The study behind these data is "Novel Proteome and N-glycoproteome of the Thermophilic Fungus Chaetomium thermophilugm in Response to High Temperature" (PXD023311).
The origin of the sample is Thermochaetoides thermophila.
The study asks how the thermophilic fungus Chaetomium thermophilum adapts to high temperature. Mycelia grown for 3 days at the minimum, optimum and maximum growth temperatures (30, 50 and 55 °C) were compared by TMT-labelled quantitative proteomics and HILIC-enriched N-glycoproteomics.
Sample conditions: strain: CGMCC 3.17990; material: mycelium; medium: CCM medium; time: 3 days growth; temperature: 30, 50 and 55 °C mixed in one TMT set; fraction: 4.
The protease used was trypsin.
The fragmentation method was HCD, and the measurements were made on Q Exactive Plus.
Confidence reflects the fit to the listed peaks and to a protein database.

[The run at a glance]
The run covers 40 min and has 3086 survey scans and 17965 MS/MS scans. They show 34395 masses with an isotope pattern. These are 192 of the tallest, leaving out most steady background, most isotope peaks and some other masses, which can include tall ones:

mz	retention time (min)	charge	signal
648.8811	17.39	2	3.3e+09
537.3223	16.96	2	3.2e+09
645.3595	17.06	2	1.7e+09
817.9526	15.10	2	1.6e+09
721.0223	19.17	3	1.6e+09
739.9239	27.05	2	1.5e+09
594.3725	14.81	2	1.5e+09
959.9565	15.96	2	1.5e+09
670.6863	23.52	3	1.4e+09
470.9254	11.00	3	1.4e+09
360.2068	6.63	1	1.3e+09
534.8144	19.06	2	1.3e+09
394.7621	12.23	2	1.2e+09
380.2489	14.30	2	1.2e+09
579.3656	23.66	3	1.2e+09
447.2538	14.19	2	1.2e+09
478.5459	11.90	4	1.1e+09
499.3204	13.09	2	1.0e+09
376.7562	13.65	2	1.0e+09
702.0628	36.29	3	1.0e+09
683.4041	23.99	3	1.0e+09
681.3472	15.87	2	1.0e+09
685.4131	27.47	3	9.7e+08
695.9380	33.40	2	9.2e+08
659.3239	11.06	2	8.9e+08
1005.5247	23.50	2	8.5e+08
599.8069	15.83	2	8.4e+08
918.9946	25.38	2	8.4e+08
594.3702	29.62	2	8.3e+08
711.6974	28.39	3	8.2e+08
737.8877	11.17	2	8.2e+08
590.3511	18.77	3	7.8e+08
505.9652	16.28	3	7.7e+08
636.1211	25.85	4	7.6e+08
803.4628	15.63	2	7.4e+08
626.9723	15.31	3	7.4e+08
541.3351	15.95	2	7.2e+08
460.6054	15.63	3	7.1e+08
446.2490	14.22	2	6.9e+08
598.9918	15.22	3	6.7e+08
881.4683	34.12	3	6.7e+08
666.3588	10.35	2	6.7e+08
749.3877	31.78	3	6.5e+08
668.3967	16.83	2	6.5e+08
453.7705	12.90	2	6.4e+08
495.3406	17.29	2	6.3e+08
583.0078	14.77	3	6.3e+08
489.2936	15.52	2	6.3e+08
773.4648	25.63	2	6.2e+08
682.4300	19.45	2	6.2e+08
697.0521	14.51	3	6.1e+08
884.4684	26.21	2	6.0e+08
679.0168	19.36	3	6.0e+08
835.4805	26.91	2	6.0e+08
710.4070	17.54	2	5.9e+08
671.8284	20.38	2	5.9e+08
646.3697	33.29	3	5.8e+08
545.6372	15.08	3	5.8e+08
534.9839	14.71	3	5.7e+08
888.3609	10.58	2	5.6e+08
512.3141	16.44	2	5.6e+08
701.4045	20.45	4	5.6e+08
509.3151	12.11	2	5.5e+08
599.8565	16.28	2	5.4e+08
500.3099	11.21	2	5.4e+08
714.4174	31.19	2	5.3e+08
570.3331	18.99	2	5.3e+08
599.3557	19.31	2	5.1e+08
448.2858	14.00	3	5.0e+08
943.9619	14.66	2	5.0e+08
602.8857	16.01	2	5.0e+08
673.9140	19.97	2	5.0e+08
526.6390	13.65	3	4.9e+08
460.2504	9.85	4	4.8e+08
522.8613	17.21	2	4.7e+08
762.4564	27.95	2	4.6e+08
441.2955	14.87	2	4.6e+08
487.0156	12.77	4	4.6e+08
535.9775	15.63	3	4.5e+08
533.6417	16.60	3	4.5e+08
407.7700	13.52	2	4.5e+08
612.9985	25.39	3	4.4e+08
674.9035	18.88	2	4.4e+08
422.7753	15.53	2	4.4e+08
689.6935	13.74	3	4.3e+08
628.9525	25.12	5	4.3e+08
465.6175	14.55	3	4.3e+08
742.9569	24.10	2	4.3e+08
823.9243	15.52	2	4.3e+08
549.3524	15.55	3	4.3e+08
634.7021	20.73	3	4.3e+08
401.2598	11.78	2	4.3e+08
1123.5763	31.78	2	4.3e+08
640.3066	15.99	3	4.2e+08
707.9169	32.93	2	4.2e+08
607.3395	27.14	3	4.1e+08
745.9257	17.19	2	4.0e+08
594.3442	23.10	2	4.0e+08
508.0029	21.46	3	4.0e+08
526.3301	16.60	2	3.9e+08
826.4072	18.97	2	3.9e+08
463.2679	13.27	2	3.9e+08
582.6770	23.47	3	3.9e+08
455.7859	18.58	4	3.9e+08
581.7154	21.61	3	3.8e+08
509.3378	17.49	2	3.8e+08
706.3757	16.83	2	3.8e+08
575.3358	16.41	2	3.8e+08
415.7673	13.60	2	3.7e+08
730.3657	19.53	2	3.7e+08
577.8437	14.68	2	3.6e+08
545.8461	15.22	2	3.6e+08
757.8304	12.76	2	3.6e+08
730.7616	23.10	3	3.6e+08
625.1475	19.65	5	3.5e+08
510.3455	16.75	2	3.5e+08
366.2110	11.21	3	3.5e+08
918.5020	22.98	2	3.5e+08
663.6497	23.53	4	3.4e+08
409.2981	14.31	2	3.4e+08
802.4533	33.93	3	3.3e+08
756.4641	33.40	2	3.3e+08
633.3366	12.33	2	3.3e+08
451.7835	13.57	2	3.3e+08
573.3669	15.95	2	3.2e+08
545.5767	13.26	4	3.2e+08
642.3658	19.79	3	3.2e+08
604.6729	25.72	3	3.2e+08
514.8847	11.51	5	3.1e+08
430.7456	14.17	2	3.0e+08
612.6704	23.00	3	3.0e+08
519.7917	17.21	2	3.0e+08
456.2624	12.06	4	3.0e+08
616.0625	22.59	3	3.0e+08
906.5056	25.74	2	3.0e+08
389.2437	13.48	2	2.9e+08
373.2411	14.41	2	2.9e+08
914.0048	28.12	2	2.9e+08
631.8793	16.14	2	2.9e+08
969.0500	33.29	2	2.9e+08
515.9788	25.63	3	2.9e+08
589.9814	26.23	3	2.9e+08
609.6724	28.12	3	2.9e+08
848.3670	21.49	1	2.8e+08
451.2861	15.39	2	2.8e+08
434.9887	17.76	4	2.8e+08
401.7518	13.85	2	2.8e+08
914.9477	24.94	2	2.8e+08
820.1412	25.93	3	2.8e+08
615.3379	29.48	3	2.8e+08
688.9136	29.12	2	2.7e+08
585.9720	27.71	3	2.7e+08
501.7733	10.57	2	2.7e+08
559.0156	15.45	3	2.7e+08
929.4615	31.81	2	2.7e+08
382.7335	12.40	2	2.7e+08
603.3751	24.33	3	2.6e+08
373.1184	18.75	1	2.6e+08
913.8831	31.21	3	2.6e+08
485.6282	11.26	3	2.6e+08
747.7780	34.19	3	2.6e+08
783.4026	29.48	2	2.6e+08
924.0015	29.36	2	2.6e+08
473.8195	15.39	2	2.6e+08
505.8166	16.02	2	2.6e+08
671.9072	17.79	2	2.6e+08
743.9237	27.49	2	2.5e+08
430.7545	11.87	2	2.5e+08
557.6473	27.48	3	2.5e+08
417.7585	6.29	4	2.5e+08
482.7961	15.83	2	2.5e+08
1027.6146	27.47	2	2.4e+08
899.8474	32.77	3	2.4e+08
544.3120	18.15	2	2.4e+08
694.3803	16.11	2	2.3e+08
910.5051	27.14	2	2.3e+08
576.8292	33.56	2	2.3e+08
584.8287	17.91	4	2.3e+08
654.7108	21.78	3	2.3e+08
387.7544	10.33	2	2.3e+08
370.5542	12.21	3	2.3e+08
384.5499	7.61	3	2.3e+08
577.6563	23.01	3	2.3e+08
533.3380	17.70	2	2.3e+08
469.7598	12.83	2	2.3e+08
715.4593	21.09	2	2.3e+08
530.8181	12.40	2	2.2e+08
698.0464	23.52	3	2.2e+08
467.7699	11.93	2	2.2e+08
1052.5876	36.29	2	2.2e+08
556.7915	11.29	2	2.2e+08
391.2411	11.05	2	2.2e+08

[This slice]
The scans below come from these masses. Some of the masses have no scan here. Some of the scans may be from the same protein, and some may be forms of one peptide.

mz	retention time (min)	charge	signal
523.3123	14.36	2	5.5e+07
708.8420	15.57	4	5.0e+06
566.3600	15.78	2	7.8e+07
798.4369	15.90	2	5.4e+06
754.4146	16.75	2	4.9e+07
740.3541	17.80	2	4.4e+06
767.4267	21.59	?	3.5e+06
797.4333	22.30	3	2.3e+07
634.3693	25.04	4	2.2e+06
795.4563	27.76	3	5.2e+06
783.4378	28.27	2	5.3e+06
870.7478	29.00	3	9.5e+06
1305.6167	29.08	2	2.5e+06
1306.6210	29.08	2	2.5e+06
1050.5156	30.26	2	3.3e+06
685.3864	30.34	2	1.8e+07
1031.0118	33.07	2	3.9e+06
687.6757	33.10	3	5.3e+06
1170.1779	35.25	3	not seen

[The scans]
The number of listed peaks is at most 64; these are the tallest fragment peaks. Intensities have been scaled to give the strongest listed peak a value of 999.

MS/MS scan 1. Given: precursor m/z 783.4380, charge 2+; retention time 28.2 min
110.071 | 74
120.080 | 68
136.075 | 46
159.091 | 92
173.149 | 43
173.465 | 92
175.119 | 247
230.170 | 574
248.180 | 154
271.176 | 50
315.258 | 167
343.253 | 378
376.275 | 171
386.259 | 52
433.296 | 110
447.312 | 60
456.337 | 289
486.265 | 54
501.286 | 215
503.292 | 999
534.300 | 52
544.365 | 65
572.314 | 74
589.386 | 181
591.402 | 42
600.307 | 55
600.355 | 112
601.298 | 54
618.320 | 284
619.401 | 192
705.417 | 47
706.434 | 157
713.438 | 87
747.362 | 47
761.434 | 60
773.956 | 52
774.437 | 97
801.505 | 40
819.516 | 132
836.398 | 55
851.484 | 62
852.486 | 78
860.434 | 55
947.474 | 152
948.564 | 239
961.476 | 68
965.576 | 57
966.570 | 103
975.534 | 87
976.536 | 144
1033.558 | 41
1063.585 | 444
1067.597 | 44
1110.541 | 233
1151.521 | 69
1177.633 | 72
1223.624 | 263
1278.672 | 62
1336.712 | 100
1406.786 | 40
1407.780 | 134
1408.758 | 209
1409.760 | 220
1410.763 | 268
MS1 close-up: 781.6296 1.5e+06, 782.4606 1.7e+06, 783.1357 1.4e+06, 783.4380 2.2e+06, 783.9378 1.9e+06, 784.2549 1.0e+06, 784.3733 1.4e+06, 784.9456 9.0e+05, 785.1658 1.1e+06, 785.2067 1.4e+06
Fragment ions: 175.12 -> y1 +R; 503.29 -> y4 +NTI; 618.32 -> y5 +N[Deamidated]; 747.36 -> y6 +E; 947.47 -> y8 +SL; 1110.54 -> y9 +Y; 1223.62 -> y10 +L; 343.25 -> b1 +[TMT6plex]-L; 456.34 -> b2 +L; 619.40 -> b3 +Y; 706.43 -> b4 +S; 819.52 -> b5 +L; 948.56 -> b6 +E; 1063.59 -> b7 +N[Deamidated]; 1177.63 -> b8 +N; 1278.67 -> b9 +T; 271.18 -> y2-NH3; 486.27 -> y4-NH3; 600.31 -> y5-H2O; 601.30 -> y5-NH3; 801.51 -> b5-H2O; 315.26 -> a1; 591.40 -> a3; 774.44 -> prec-H2O++; 136.08 -> immonium Y; 230.17 -> whole tag
First choice: [TMT6plex]-LLYSLEN[Deamidated]NTIR
Chance of being right: 99%
From: C-1-tetrahydrofolate synthase, cytoplasmic (CTHT_0045900, G0S9H4, Chaetomium thermophilum)

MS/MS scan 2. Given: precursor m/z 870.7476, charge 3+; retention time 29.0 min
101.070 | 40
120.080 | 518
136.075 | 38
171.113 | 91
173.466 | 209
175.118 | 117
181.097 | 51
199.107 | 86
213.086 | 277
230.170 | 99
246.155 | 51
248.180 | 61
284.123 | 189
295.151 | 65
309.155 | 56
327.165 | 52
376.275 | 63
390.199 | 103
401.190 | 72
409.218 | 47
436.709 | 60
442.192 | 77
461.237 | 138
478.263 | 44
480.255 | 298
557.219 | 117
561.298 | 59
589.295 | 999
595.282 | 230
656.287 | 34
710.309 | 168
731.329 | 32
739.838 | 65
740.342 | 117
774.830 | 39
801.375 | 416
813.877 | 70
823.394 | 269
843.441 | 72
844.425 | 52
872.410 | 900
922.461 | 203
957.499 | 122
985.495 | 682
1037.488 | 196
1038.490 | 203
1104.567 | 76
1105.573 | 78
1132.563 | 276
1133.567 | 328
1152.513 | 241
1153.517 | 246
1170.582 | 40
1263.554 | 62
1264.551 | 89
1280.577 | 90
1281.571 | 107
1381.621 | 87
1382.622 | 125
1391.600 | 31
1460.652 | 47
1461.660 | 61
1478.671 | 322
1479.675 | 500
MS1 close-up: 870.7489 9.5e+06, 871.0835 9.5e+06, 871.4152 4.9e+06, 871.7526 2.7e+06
Fragment ions: 175.12 -> y1 +R; 246.16 -> y2 +A; 409.22 -> y3 +Y; 480.26 -> y4 +A; 595.28 -> y5 +D; 710.31 -> y6 +D; 823.39 -> y7 +L; 922.46 -> y8 +V; 1037.49 -> y9 +D; 1152.51 -> y10 +D; 1280.58 -> y11 +Q; 1381.62 -> y12 +T; 1478.67 -> y13 +P; 739.84 -> y13++; 390.20 -> b1 +[TMT6plex]-C[Carbamidomethyl]; 461.24 -> b2 +A; 589.30 -> b3 +Q; 801.38 -> b5 +PD; 872.41 -> b6 +A; 985.50 -> b7 +L; 1132.56 -> b8 +F; 1263.55 -> y11-NH3; 1460.65 -> y13-H2O; 731.33 -> y13-NH3++; 561.30 -> a3; 957.50 -> a7; 1104.57 -> a8; 171.11 -> int. PT-CO; 181.10 -> int. PT-H2O; 199.11 -> int. PT; 213.09 -> int. PD; 284.12 -> int. PDA; 309.16 -> int. PTQ-H2O; 327.17 -> int. PTQ; 442.19 -> int. PTQD; 557.22 -> int. PTQDD; 656.29 -> int. PTQDDV; 101.07 -> immonium Q; 120.08 -> immonium F; 136.08 -> immonium Y; 230.17 -> whole tag; 1038.49 -> y9 iso1; 1105.57 -> a8 iso1; 1133.57 -> b8 iso1; 1153.52 -> y10 iso1; 1264.55 -> y11-NH3 iso1; 1281.57 -> y11 iso1; 1382.62 -> y12 iso1; 1461.66 -> y13-H2O iso1; 1479.68 -> y13 iso1
First choice: [TMT6plex]-C[Carbamidomethyl]AQPDALFPTQDDVLDDAYAR
Chance of being right: 99%
From: Peptidase M20 dimerisation domain-containing protein (CTHT_0031810, G0S4V5, Chaetomium thermophilum)

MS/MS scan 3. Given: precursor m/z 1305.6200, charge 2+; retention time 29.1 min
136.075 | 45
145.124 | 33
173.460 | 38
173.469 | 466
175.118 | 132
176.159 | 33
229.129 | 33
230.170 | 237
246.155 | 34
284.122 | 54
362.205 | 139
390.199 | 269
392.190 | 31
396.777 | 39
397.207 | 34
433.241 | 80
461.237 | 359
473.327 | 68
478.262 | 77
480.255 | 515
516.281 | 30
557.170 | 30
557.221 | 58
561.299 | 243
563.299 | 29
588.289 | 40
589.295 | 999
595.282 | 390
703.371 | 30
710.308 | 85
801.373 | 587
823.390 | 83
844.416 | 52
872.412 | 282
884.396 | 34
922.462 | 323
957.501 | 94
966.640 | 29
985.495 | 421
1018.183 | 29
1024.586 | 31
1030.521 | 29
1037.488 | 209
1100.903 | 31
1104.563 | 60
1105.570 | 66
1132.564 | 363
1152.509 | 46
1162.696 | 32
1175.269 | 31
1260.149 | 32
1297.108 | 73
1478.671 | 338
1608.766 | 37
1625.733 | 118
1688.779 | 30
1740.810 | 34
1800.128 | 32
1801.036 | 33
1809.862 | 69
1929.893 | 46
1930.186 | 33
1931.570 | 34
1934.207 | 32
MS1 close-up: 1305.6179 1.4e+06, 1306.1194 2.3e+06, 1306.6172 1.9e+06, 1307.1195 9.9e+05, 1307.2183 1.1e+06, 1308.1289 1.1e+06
The same neutral mass as scan 2, at another charge and at about the same time. The peaks in common include that scan's y4, y5, y6, y7, y8, y9, y10 and y13.
Fragment ions: 175.12 -> y1 +R; 246.16 -> y2 +A; 480.26 -> y4 +AY; 595.28 -> y5 +D; 710.31 -> y6 +D; 823.39 -> y7 +L; 922.46 -> y8 +V; 1037.49 -> y9 +D; 1152.51 -> y10 +D; 1478.67 -> y13 +PTQ; 1625.73 -> y14 +F; 1809.86 -> y16 +AL; 390.20 -> b1 +[TMT6plex]-C[Carbamidomethyl]; 461.24 -> b2 +A; 589.30 -> b3 +Q; 801.37 -> b5 +PD; 872.41 -> b6 +A; 985.50 -> b7 +L; 1132.56 -> b8 +F; 1688.78 -> b13; 229.13 -> y2-NH3; 392.19 -> y3-NH3; 362.21 -> a1; 433.24 -> a2; 561.30 -> a3; 844.42 -> a6; 957.50 -> a7; 1104.56 -> a8; 1297.11 -> prec-NH3++; 284.12 -> int. PDA; 397.21 -> int. PDAL; 557.22 -> int. PTQDD; 136.08 -> immonium Y; 230.17 -> whole tag; 1105.57 -> a8 iso1
First choice: [TMT6plex]-C[Carbamidomethyl]AQPDALFPTQDDVLDDAYAR
Chance of being right: 99%
From: Peptidase M20 dimerisation domain-containing protein (CTHT_0031810, G0S4V5, Chaetomium thermophilum)

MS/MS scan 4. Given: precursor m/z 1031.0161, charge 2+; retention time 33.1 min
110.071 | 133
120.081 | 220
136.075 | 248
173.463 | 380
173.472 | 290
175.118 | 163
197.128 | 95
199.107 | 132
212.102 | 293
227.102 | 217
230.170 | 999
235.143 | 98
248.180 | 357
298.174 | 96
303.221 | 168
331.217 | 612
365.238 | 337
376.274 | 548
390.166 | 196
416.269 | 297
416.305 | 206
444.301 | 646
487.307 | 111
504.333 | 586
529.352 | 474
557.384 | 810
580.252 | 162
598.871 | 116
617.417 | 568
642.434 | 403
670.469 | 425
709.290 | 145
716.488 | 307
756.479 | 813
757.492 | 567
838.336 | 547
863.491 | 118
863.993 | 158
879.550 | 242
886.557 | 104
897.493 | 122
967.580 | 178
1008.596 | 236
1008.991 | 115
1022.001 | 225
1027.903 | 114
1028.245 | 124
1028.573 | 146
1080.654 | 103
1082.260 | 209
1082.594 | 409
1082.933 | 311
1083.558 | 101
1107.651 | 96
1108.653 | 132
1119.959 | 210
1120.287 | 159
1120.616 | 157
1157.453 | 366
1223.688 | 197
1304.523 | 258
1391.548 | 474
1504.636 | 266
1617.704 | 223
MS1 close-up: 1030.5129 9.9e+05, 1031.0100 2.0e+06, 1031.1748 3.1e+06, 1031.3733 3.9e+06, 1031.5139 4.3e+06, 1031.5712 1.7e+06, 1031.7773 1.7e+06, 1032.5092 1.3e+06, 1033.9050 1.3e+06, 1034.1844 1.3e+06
Fragment ions: 175.12 -> y1 +R; 580.25 -> y5; 709.29 -> y6 +E; 838.34 -> y7 +E; 1157.45 -> y10 +GFD; 1304.52 -> y11 +F; 1391.55 -> y12 +S; 1504.64 -> y13 +L; 1617.70 -> y14 +L; 331.22 -> b1 +[TMT6plex]-T; 444.30 -> b2 +I; 557.38 -> b3 +L; 670.47 -> b4 +L; 757.49 -> b5 +S; 1108.65 -> b8 +FGF; 1223.69 -> b9 +D; 886.56 -> b6-H2O; 303.22 -> a1; 416.31 -> a2; 1022.00 -> prec-H2O++; 120.08 -> immonium F; 230.17 -> whole tag
First choice: [TMT6plex]-TILLSFGFDEEC[Carbamidomethyl]SGTR
Chance of being right: 90%
From: Peptidase M20 dimerisation domain-containing protein (CTHT_0031810, G0S4V5, Chaetomium thermophilum)

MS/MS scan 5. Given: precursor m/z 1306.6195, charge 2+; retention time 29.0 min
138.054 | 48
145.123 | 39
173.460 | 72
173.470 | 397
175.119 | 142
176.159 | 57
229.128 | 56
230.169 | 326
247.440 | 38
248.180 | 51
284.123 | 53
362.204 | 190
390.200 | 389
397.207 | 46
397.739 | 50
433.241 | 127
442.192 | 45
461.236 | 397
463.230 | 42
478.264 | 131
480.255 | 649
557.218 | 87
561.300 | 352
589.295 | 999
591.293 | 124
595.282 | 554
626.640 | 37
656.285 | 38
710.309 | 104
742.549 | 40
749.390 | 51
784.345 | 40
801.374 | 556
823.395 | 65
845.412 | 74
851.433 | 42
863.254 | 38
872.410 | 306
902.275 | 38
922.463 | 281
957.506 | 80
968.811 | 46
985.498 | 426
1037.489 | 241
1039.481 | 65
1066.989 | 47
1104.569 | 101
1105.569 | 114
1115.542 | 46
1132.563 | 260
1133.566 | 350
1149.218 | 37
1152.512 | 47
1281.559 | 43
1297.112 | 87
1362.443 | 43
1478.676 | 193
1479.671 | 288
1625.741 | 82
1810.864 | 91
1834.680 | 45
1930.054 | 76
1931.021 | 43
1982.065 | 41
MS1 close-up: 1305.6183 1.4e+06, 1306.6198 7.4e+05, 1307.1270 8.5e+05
Fragment ions: 175.12 -> y1 +R; 480.26 -> y4 +AYA; 595.28 -> y5 +D; 710.31 -> y6 +D; 823.40 -> y7 +L; 922.46 -> y8 +V; 1037.49 -> y9 +D; 1152.51 -> y10 +D; 1478.68 -> y13 +PTQ; 1625.74 -> y14 +F; 390.20 -> b1 +[TMT6plex]-C[Carbamidomethyl]; 461.24 -> b2 +A; 589.30 -> b3 +Q; 801.37 -> b5 +PD; 872.41 -> b6 +A; 985.50 -> b7 +L; 1132.56 -> b8 +F; 229.13 -> y2-NH3; 463.23 -> y4-NH3; 1066.99 -> y19-NH3++; 784.35 -> b5-NH3; 1115.54 -> b8-NH3; 362.20 -> a1; 433.24 -> a2; 561.30 -> a3; 957.51 -> a7; 1104.57 -> a8; 1297.11 -> prec-NH3++; 284.12 -> int. PDA; 397.21 -> int. PDAL; 442.19 -> int. PTQD; 557.22 -> int. PTQDD; 656.29 -> int. PTQDDV; 230.17 -> whole tag; 1105.57 -> a8 iso1; 1133.57 -> b8 iso1; 1479.67 -> y13 iso1
First choice: [TMT6plex]-C[Carbamidomethyl]AQPDALFPTQDDVLDDAYAR isolated at M+2
Chance of being right: 98%
From: Peptidase M20 dimerisation domain-containing protein (CTHT_0031810, G0S4V5, Chaetomium thermophilum)

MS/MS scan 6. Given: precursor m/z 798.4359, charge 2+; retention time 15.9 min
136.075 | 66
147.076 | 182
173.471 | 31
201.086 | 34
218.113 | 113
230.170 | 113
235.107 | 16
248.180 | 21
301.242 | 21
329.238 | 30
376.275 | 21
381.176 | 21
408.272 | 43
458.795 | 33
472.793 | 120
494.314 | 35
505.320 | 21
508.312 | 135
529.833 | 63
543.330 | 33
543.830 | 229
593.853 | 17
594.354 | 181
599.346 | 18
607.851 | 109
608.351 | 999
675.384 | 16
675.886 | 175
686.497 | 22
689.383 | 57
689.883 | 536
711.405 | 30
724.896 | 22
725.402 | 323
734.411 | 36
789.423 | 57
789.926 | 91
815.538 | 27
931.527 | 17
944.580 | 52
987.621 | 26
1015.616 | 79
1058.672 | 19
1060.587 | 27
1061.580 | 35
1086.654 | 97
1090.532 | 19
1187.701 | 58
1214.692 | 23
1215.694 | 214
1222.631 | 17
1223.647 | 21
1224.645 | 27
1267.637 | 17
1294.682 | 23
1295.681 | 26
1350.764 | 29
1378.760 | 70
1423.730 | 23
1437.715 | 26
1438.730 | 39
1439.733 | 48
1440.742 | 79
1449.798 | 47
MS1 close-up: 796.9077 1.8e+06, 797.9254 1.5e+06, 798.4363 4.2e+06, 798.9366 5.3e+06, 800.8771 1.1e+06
Fragment ions: 147.08 -> y1 +Q; 218.11 -> y2 +A; 381.18 -> y3 +Y; 1267.64 -> y9; 329.24 -> b1 +[TMT6plex]-V; 686.50 -> b2 +K[TMT6plex]; 815.54 -> b3 +E; 944.58 -> b4 +E; 1015.62 -> b5 +A; 508.31 -> b5++; 1086.65 -> b6 +A; 543.83 -> b6++; 1215.69 -> b7 +E; 608.35 -> b7++; 1378.76 -> b8 +Y; 689.88 -> b8++; 1449.80 -> b9 +A; 725.40 -> b9++; 201.09 -> y2-NH3; 599.35 -> b7-H2O++; 301.24 -> a1; 987.62 -> a5; 1187.70 -> a7; 1350.76 -> a8; 789.42 -> prec-H2O++; 789.93 -> prec-NH3++; 235.11 -> int. YA; 136.08 -> immonium Y; 230.17 -> whole tag
First choice: [TMT6plex]-VK[TMT6plex]EEAAEYAQ
Chance of being right: 99%
From: 40S ribosomal protein S6 (CTHT_0005340, G0RY43, Chaetomium thermophilum)

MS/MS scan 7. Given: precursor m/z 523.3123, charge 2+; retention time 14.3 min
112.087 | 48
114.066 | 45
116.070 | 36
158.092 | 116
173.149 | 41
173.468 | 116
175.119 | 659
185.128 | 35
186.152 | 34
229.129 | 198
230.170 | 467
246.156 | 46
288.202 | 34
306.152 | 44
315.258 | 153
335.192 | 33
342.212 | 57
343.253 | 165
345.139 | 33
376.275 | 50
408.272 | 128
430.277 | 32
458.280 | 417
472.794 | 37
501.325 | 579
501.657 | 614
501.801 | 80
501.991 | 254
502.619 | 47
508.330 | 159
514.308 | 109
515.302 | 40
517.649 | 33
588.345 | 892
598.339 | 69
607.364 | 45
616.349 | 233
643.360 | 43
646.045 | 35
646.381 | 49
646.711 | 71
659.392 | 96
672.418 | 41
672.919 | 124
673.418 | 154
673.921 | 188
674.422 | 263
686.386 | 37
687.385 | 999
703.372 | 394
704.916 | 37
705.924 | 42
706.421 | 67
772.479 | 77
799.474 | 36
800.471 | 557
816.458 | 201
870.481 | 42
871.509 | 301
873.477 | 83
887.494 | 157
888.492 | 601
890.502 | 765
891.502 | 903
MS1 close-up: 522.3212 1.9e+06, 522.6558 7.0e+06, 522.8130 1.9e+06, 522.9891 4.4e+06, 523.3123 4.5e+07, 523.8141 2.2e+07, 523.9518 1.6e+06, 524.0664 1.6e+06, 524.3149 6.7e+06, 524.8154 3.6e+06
Fragment ions: 175.12 -> y1 +R; 246.16 -> y2 +A; 430.28 -> y4 +AI; 588.35 -> y6 +GT; 703.37 -> y7 +D; 343.25 -> b1 +[TMT6plex]-I; 458.28 -> b2 +D; 515.30 -> b3 +G; 616.35 -> b4 +T; 687.39 -> b5 +A; 800.47 -> b6 +I; 871.51 -> b7 +A; 158.09 -> y1-NH3; 229.13 -> y2-NH3; 342.21 -> y3-NH3; 598.34 -> b4-H2O; 315.26 -> a1; 659.39 -> a5; 772.48 -> a6; 514.31 -> prec-H2O++; 185.13 -> int. AI; 345.14 -> int. DGTA; 112.09 -> immonium R-NH3; 230.17 -> whole tag
First choice: [TMT6plex]-IDGTAIAR
Chance of being right: 99%
From: C-1-tetrahydrofolate synthase, cytoplasmic (CTHT_0045900, G0S9H4, Chaetomium thermophilum)

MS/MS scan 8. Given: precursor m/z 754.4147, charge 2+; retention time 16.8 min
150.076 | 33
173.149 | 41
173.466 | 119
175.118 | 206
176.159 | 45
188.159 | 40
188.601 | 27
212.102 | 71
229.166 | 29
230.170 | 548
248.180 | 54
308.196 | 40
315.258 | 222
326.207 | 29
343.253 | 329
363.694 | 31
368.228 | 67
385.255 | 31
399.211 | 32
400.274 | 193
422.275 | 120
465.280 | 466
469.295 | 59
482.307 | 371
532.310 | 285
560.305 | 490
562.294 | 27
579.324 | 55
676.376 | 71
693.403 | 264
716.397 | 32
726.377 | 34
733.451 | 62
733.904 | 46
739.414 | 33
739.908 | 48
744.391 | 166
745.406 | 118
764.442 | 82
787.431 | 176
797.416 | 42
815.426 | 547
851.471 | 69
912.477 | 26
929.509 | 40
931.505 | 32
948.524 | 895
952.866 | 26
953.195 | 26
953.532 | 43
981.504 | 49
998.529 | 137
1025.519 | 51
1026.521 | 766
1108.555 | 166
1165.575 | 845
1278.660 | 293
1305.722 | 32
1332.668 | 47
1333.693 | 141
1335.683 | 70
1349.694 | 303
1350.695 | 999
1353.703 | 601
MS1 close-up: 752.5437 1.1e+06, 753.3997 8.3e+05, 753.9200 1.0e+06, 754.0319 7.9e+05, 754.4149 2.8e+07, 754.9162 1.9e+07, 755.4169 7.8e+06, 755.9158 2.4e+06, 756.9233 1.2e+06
Fragment ions: 175.12 -> y1 +R; 385.26 -> y3 +PI; 482.31 -> y4 +P; 693.40 -> y6 +PN; 764.44 -> y7 +A; 851.47 -> y8 +S; 948.52 -> y9 +P; 1108.56 -> y10 +C[Carbamidomethyl]; 1165.58 -> y11 +G; 343.25 -> b1 +[TMT6plex]-L; 400.27 -> b2 +G; 560.31 -> b3 +C[Carbamidomethyl]; 744.39 -> b5 +PS; 815.43 -> b6 +A; 912.48 -> b7 +P; 1026.52 -> b8 +N; 368.23 -> y3-NH3; 465.28 -> y4-NH3; 579.32 -> y5-NH3; 676.38 -> y6-NH3; 931.51 -> y9-NH3; 726.38 -> b5-H2O; 797.42 -> b6-H2O; 315.26 -> a1; 532.31 -> a3; 716.40 -> a5; 787.43 -> a6; 998.53 -> a8; 745.41 -> prec-H2O++; 212.10 -> int. PN; 308.20 -> int. PPI; 230.17 -> whole tag
First choice: [TMT6plex]-LGC[Carbamidomethyl]PSAPNPPIR
Chance of being right: 99%
From: Aspartate-semialdehyde dehydrogenase (CTHT_0014710, G0S1T1, Chaetomium thermophilum)

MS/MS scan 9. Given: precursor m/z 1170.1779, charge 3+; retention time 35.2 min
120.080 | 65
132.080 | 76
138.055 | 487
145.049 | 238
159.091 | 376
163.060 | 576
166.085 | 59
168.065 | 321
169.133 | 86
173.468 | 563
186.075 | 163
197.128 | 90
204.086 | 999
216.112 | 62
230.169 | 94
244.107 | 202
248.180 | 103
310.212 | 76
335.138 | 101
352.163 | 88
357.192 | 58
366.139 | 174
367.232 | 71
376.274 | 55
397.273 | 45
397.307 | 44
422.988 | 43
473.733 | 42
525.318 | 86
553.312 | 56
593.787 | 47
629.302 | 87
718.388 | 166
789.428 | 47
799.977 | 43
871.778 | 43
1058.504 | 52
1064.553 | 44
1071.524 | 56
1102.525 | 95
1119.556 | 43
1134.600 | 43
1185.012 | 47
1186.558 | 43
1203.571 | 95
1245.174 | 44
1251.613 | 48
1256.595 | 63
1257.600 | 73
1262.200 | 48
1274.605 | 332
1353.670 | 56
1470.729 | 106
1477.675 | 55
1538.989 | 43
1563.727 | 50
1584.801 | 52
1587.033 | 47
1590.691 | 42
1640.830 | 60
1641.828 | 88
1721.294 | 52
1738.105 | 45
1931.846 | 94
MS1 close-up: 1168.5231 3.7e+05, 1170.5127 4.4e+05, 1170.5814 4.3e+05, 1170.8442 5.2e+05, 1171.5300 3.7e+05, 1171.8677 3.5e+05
Fragment ions: no ion series assigned
First choice: unassigned

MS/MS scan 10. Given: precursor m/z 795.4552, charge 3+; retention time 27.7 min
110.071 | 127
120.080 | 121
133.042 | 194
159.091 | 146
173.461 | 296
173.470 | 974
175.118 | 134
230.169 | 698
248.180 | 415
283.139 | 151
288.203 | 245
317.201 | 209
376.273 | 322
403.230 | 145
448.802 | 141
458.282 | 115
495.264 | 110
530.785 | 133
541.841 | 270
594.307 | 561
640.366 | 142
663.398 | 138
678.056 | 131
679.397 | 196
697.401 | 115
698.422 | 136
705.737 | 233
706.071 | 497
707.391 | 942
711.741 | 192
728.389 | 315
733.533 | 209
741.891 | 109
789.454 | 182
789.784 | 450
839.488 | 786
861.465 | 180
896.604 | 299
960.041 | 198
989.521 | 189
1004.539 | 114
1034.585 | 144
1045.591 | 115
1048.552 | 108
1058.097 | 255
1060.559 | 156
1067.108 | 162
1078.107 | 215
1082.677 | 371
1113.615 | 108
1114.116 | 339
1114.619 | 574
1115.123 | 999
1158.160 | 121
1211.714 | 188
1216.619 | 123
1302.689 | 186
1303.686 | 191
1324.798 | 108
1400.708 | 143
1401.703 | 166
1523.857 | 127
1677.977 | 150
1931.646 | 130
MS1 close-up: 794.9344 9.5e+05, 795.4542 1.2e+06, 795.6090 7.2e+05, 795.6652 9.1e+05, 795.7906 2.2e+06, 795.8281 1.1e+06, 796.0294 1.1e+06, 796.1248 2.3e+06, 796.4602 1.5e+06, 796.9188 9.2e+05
Fragment ions: 376.27 -> y1 +K[TMT6plex]; 733.53 -> y2 +K[TMT6plex]; 896.60 -> y3 +Y; 448.80 -> y3++; 1082.68 -> y4 +W; 541.84 -> y4++; 1211.71 -> y5 +E; 1324.80 -> y6 +L; 698.42 -> y7++ +A; 1677.98 -> y10 +PGQ; 839.49 -> y10++; 1034.59 -> y13++ +YNL; 317.20 -> b1 +[TMT6plex]-S; 594.31 -> b3 +YN; 707.39 -> b4 +L; 861.47 -> b6 +PG; 989.52 -> b7 +Q; 1060.56 -> b8 +A; 1302.69 -> b10 +LE; 679.40 -> a4; 789.45 -> prec-H2O+++; 789.78 -> prec-NH3+++; 283.14 -> int. PGQ; 159.09 -> immonium W; 230.17 -> whole tag; 1303.69 -> b10 iso1
First choice: [TMT6plex]-SYNLPGQALEWYK[TMT6plex]K[TMT6plex]
Chance of being right: 99%
From: Putative farnesyl pyrophosphate protein (CTHT_0028580, G0S7R8, Chaetomium thermophilum)

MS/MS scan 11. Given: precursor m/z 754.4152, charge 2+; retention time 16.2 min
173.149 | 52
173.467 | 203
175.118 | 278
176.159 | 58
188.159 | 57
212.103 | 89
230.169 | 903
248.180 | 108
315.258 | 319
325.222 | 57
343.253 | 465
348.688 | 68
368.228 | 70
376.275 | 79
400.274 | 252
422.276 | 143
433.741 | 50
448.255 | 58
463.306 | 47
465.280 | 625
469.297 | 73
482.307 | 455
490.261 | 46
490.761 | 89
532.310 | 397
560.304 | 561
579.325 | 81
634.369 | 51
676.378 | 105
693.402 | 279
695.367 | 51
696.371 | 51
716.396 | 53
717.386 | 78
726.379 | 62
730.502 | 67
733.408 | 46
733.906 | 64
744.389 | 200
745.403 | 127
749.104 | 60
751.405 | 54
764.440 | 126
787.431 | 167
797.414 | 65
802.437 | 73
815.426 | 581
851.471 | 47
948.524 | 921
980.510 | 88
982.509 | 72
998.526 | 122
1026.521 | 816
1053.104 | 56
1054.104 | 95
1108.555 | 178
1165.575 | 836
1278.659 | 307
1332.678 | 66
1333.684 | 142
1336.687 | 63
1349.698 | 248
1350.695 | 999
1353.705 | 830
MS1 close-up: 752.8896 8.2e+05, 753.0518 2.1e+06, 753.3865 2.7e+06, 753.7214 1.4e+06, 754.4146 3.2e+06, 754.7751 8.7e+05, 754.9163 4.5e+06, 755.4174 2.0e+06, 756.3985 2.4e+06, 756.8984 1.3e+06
The same precursor as scan 8. Shared peaks include scan 8's y1, y4, y6, y7, y8, y9, y10 and y11.
Fragment ions: 175.12 -> y1 +R; 482.31 -> y4 +PPI; 693.40 -> y6 +PN; 764.44 -> y7 +A; 851.47 -> y8 +S; 948.52 -> y9 +P; 1108.56 -> y10 +C[Carbamidomethyl]; 1165.58 -> y11 +G; 343.25 -> b1 +[TMT6plex]-L; 400.27 -> b2 +G; 560.30 -> b3 +C[Carbamidomethyl]; 744.39 -> b5 +PS; 815.43 -> b6 +A; 1026.52 -> b8 +PN; 368.23 -> y3-NH3; 465.28 -> y4-NH3; 579.33 -> y5-NH3; 676.38 -> y6-NH3; 726.38 -> b5-H2O; 797.41 -> b6-H2O; 315.26 -> a1; 532.31 -> a3; 716.40 -> a5; 787.43 -> a6; 998.53 -> a8; 745.40 -> prec-H2O++; 212.10 -> int. PN; 230.17 -> whole tag
First choice: [TMT6plex]-LGC[Carbamidomethyl]PSAPNPPIR
Chance of being right: 99%
From: Aspartate-semialdehyde dehydrogenase (CTHT_0014710, G0S1T1, Chaetomium thermophilum)

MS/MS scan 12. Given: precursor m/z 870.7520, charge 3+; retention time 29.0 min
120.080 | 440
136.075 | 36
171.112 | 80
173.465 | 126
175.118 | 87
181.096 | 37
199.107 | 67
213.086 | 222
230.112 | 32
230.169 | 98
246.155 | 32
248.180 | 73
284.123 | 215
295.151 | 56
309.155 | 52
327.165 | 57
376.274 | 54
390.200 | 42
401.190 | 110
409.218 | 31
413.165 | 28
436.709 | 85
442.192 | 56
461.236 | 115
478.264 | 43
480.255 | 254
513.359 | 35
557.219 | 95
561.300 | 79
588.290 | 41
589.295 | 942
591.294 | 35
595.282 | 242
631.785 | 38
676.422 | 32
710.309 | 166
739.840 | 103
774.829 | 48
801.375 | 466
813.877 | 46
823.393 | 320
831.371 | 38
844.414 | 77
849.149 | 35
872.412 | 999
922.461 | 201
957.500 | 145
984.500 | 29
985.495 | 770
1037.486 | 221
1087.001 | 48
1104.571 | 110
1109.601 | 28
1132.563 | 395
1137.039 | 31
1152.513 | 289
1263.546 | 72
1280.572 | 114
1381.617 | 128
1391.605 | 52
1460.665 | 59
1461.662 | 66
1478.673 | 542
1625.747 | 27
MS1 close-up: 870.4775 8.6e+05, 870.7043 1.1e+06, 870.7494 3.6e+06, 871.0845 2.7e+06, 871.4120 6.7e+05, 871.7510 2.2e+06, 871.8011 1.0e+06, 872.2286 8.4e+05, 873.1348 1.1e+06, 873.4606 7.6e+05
The same neutral mass as scan 3, in a different charge state and at about the same time. The peaks in common include scan 3's y5, y6, y7, y8, y9, y10, y13 and y14.
Fragment ions: 175.12 -> y1 +R; 246.16 -> y2 +A; 409.22 -> y3 +Y; 480.26 -> y4 +A; 595.28 -> y5 +D; 710.31 -> y6 +D; 823.39 -> y7 +L; 922.46 -> y8 +V; 1037.49 -> y9 +D; 1152.51 -> y10 +D; 1280.57 -> y11 +Q; 1381.62 -> y12 +T; 1478.67 -> y13 +P; 739.84 -> y13++; 1625.75 -> y14 +F; 390.20 -> b1 +[TMT6plex]-C[Carbamidomethyl]; 461.24 -> b2 +A; 589.30 -> b3 +Q; 801.38 -> b5 +PD; 872.41 -> b6 +A; 985.50 -> b7 +L; 1132.56 -> b8 +F; 1263.55 -> y11-NH3; 631.79 -> y11-H2O++; 1460.67 -> y13-H2O; 561.30 -> a3; 844.41 -> a6; 957.50 -> a7; 1104.57 -> a8; 171.11 -> int. PT-CO; 181.10 -> int. PT-H2O; 199.11 -> int. PT; 213.09 -> int. PD; 230.11 -> int. TQ; 284.12 -> int. PDA; 309.16 -> int. PTQ-H2O; 327.17 -> int. PTQ; 442.19 -> int. PTQD; 557.22 -> int. PTQDD; 120.08 -> immonium F; 136.08 -> immonium Y; 230.17 -> whole tag; 1461.66 -> y13-H2O iso1
First choice: [TMT6plex]-C[Carbamidomethyl]AQPDALFPTQDDVLDDAYAR
Chance of being right: 99%
From: Peptidase M20 dimerisation domain-containing protein (CTHT_0031810, G0S4V5, Chaetomium thermophilum)

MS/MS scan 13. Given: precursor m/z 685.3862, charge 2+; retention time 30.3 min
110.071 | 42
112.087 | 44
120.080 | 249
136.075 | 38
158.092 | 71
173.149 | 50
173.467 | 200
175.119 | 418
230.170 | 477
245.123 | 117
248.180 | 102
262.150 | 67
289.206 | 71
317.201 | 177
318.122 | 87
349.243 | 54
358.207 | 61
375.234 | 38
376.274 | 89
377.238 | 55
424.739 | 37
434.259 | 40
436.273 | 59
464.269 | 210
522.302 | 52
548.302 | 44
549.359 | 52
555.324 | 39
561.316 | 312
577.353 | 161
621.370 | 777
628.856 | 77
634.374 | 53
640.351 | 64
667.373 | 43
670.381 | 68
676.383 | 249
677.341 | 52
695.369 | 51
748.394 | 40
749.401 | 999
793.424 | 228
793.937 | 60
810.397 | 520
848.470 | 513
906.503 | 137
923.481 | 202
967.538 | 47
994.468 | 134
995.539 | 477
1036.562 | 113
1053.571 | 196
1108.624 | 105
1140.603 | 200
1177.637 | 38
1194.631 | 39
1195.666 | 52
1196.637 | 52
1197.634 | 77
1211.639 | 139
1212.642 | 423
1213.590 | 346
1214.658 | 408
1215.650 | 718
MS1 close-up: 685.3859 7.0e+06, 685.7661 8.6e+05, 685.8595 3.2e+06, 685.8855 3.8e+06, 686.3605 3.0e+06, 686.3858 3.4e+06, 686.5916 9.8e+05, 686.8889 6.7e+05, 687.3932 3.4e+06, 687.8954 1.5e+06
Fragment ions: 175.12 -> y1 +R; 262.15 -> y2 +S; 375.23 -> y3 +I; 522.30 -> y4 +F; 621.37 -> y5 +V; 793.42 -> y7 +GD; 906.50 -> y8 +I; 1053.57 -> y9 +F; 317.20 -> b1 +[TMT6plex]-S; 464.27 -> b2 +F; 577.35 -> b3 +I; 634.37 -> b4 +G; 749.40 -> b5 +D; 848.47 -> b6 +V; 995.54 -> b7 +F; 1108.62 -> b8 +I; 158.09 -> y1-NH3; 245.12 -> y2-NH3; 358.21 -> y3-NH3; 1177.64 -> b9-H2O; 289.21 -> a1; 436.27 -> a2; 549.36 -> a3; 967.54 -> a7; 676.38 -> prec-H2O++; 112.09 -> immonium R-NH3; 120.08 -> immonium F; 230.17 -> whole tag
First choice: [TMT6plex]-SFIGDVFISR
Chance of being right: 99%
From: SET domain-containing protein (CTHT_0055420, G0SC03, Chaetomium thermophilum)
Probable co-eluting peptide: [TMT6plex]-FGNFDILC[Carbamidomethyl]R, 2+, precursor 685.86. Ions: 434.26 -> b2; 548.30 -> b3; 561.32 -> y4; 695.37 -> b4; 810.40 -> b5; 923.48 -> b6; 1036.56 -> b7

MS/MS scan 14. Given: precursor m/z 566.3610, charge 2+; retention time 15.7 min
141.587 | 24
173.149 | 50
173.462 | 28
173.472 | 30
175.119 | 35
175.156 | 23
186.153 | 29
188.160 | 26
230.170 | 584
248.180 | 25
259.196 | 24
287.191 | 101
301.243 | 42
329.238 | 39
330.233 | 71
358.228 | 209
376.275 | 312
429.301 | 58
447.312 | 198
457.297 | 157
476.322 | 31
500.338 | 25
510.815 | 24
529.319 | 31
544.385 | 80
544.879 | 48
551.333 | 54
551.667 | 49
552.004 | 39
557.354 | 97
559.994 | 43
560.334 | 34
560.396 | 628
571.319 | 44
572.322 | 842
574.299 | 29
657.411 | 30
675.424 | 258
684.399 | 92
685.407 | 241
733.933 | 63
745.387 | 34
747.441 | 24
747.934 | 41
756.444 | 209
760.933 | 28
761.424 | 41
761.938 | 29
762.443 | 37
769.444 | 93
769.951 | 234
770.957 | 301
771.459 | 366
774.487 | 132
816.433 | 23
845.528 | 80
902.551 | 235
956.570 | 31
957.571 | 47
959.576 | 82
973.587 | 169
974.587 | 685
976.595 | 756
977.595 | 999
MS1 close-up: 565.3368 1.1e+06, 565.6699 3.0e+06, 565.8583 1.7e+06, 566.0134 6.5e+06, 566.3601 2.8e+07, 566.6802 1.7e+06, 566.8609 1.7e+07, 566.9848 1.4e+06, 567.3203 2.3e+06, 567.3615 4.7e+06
Fragment ions: 376.28 -> y1 +K[TMT6plex]; 447.31 -> y2 +A; 560.40 -> y3 +L; 675.42 -> y4 +D; 774.49 -> y5 +V; 845.53 -> y6 +A; 287.19 -> b1 +[TMT6plex]-G; 358.23 -> b2 +A; 457.30 -> b3 +V; 572.32 -> b4 +D; 685.41 -> b5 +L; 756.44 -> b6 +A; 657.41 -> y4-H2O; 259.20 -> a1; 330.23 -> a2; 429.30 -> a3; 557.35 -> prec-H2O++; 230.17 -> whole tag
First choice: [TMT6plex]-GAVDLAK[TMT6plex]
Chance of being right: 95%
From: C-1-tetrahydrofolate synthase, cytoplasmic (CTHT_0045900, G0S9H4, Chaetomium thermophilum)

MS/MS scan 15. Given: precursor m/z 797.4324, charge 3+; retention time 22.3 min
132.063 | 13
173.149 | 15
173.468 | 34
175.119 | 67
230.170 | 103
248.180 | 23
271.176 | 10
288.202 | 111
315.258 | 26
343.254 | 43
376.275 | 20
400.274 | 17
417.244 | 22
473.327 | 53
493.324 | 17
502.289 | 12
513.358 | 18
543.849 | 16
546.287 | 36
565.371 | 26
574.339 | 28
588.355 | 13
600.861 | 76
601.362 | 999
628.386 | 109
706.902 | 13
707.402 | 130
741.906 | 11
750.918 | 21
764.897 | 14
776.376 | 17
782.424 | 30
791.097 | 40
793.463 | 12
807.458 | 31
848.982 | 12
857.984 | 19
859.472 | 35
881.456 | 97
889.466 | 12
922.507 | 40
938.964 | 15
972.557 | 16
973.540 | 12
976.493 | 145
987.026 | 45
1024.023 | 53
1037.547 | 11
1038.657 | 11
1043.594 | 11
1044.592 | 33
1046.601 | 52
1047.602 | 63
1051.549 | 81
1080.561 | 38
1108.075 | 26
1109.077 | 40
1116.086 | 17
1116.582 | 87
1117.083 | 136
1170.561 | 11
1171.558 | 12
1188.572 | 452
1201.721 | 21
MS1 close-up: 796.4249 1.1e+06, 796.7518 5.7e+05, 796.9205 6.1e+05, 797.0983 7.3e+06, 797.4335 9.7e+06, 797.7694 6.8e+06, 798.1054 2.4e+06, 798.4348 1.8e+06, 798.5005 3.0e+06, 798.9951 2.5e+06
Fragment ions: 175.12 -> y1 +R; 288.20 -> y2 +I; 417.24 -> y3 +E; 546.29 -> y4 +E; 776.38 -> y6 +TE; 889.47 -> y7 +L; 976.49 -> y8 +S; 1188.57 -> y10 +PD; 881.46 -> y13++ +K[TMT6plex]TD; 938.96 -> y14++ +D; 1024.02 -> y16++ +GI; 343.25 -> b1 +[TMT6plex]-L; 400.27 -> b2 +G; 513.36 -> b3 +I; 628.39 -> b4 +D; 493.32 -> b5++ +K[TMT6plex]; 543.85 -> b6++ +T; 1201.72 -> b7 +D; 601.36 -> b7++; 707.40 -> b9++ +PD; 750.92 -> b10++ +S; 807.46 -> b11++ +L; 857.98 -> b12++ +T; 922.51 -> b13++ +E; 987.03 -> b14++ +E; 1051.55 -> b15++ +E; 271.18 -> y2-NH3; 1170.56 -> y10-H2O; 741.91 -> b10-H2O++; 848.98 -> b12-H2O++; 315.26 -> a1; 791.10 -> prec-H2O+++; 574.34 -> int. DK[TMT6plex]T; 230.17 -> whole tag; 1171.56 -> y10-H2O iso1
First choice: [TMT6plex]-LGIDK[TMT6plex]TDPDSLTEEEIR isolated at M+1
Chance of being right: 99%
From: C-1-tetrahydrofolate synthase, cytoplasmic (CTHT_0045900, G0S9H4, Chaetomium thermophilum)

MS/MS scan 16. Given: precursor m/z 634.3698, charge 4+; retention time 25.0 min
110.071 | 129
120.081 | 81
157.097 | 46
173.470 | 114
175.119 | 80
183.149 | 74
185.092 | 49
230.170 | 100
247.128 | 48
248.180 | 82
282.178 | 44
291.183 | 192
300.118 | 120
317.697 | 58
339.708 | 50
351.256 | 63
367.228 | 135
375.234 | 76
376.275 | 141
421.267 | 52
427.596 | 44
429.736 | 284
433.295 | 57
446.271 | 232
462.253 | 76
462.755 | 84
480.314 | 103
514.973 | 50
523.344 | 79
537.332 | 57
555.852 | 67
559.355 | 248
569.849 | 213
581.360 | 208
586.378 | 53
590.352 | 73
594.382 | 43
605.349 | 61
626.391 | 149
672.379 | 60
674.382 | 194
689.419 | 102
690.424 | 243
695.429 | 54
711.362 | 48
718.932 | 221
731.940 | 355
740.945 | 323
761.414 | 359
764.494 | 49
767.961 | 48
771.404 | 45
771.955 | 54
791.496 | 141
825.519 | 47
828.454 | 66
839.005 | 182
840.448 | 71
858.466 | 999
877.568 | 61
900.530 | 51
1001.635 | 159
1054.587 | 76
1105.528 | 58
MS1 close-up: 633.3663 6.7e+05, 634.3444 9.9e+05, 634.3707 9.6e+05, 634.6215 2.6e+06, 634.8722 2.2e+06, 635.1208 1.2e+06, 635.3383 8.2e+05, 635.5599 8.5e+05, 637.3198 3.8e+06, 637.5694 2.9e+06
Fragment ions: 175.12 -> y1 +R; 375.23 -> y3 +IS; 446.27 -> y4 +A; 559.36 -> y5 +I; 674.38 -> y6 +D; 761.41 -> y7 +S; 858.47 -> y8 +P; 429.74 -> y8++; 1054.59 -> y10 +PV; 367.23 -> b1 +[TMT6plex]-H; 480.31 -> b2 +I; 581.36 -> b3 +T; 291.18 -> b3++; 339.71 -> b4++ +P; 791.50 -> b5 +L; 1001.64 -> b7 +PL; 569.85 -> b8++ +H; 626.39 -> b9++ +L; 690.42 -> b10++ +Q; 740.95 -> b11++ +T; 839.01 -> b13++ +PV; 840.45 -> y8-H2O; 282.18 -> b3-H2O++; 731.94 -> b11-H2O++; 157.10 -> int. PS-CO; 185.09 -> int. PS; 300.12 -> int. PSD; 110.07 -> immonium H; 230.17 -> whole tag
First choice: [TMT6plex]-HITPLPLHLQTPVPSDIAISR
Chance of being right: 99%
From: C-1-tetrahydrofolate synthase, cytoplasmic (CTHT_0045900, G0S9H4, Chaetomium thermophilum)

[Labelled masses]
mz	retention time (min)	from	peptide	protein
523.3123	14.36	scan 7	[TMT6plex]-IDGTAIAR	C-1-tetrahydrofolate synthase, cytoplasmic (G0S9H4)
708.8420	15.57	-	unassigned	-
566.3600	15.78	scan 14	[TMT6plex]-GAVDLAK[TMT6plex]	C-1-tetrahydrofolate synthase, cytoplasmic (G0S9H4)
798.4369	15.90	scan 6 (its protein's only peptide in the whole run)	[TMT6plex]-VK[TMT6plex]EEAAEYAQ	40S ribosomal protein S6 (G0RY43) (rests on one peptide)
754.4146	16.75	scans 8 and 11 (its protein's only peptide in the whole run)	[TMT6plex]-LGC[Carbamidomethyl]PSAPNPPIR	Aspartate-semialdehyde dehydrogenase (G0S1T1) (rests on one peptide)
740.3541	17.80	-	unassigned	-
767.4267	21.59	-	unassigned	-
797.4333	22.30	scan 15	[TMT6plex]-LGIDK[TMT6plex]TDPDSLTEEEIR isolated at M+1	C-1-tetrahydrofolate synthase, cytoplasmic (G0S9H4)
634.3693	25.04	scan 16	[TMT6plex]-HITPLPLHLQTPVPSDIAISR	C-1-tetrahydrofolate synthase, cytoplasmic (G0S9H4)
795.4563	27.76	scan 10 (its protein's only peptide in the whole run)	[TMT6plex]-SYNLPGQALEWYK[TMT6plex]K[TMT6plex]	Putative farnesyl pyrophosphate protein (G0S7R8) (rests on one peptide)
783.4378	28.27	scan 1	[TMT6plex]-LLYSLEN[Deamidated]NTIR	C-1-tetrahydrofolate synthase, cytoplasmic (G0S9H4)
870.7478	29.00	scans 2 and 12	[TMT6plex]-C[Carbamidomethyl]AQPDALFPTQDDVLDDAYAR	Peptidase M20 dimerisation domain-containing protein (G0S4V5)
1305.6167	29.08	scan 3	[TMT6plex]-C[Carbamidomethyl]AQPDALFPTQDDVLDDAYAR	Peptidase M20 dimerisation domain-containing protein (G0S4V5)
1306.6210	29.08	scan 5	[TMT6plex]-C[Carbamidomethyl]AQPDALFPTQDDVLDDAYAR isolated at M+2	Peptidase M20 dimerisation domain-containing protein (G0S4V5)
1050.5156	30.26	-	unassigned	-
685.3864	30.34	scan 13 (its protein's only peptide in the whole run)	[TMT6plex]-SFIGDVFISR	SET domain-containing protein (G0SC03) (rests on one peptide)
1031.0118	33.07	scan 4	[TMT6plex]-TILLSFGFDEEC[Carbamidomethyl]SGTR	Peptidase M20 dimerisation domain-containing protein (G0S4V5)
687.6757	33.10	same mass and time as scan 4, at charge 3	[TMT6plex]-TILLSFGFDEEC[Carbamidomethyl]SGTR	Peptidase M20 dimerisation domain-containing protein (G0S4V5)
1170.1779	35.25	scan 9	unassigned	-

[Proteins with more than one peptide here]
- Scans 1, 7, 14, 15 and 16: 5 peptides of C-1-tetrahydrofolate synthase, cytoplasmic (CTHT_0045900, G0S9H4, Chaetomium thermophilum). These scans cover residues 140-147, 433-453, 629-645, 932-938 and 952-962 of its 1074 residues.
- Scans 2, 3, 4, 5 and 12: 2 peptides of Peptidase M20 dimerisation domain-containing protein (CTHT_0031810, G0S4V5, Chaetomium thermophilum). These scans cover residues 73-93 and 240-255 of its 589 residues.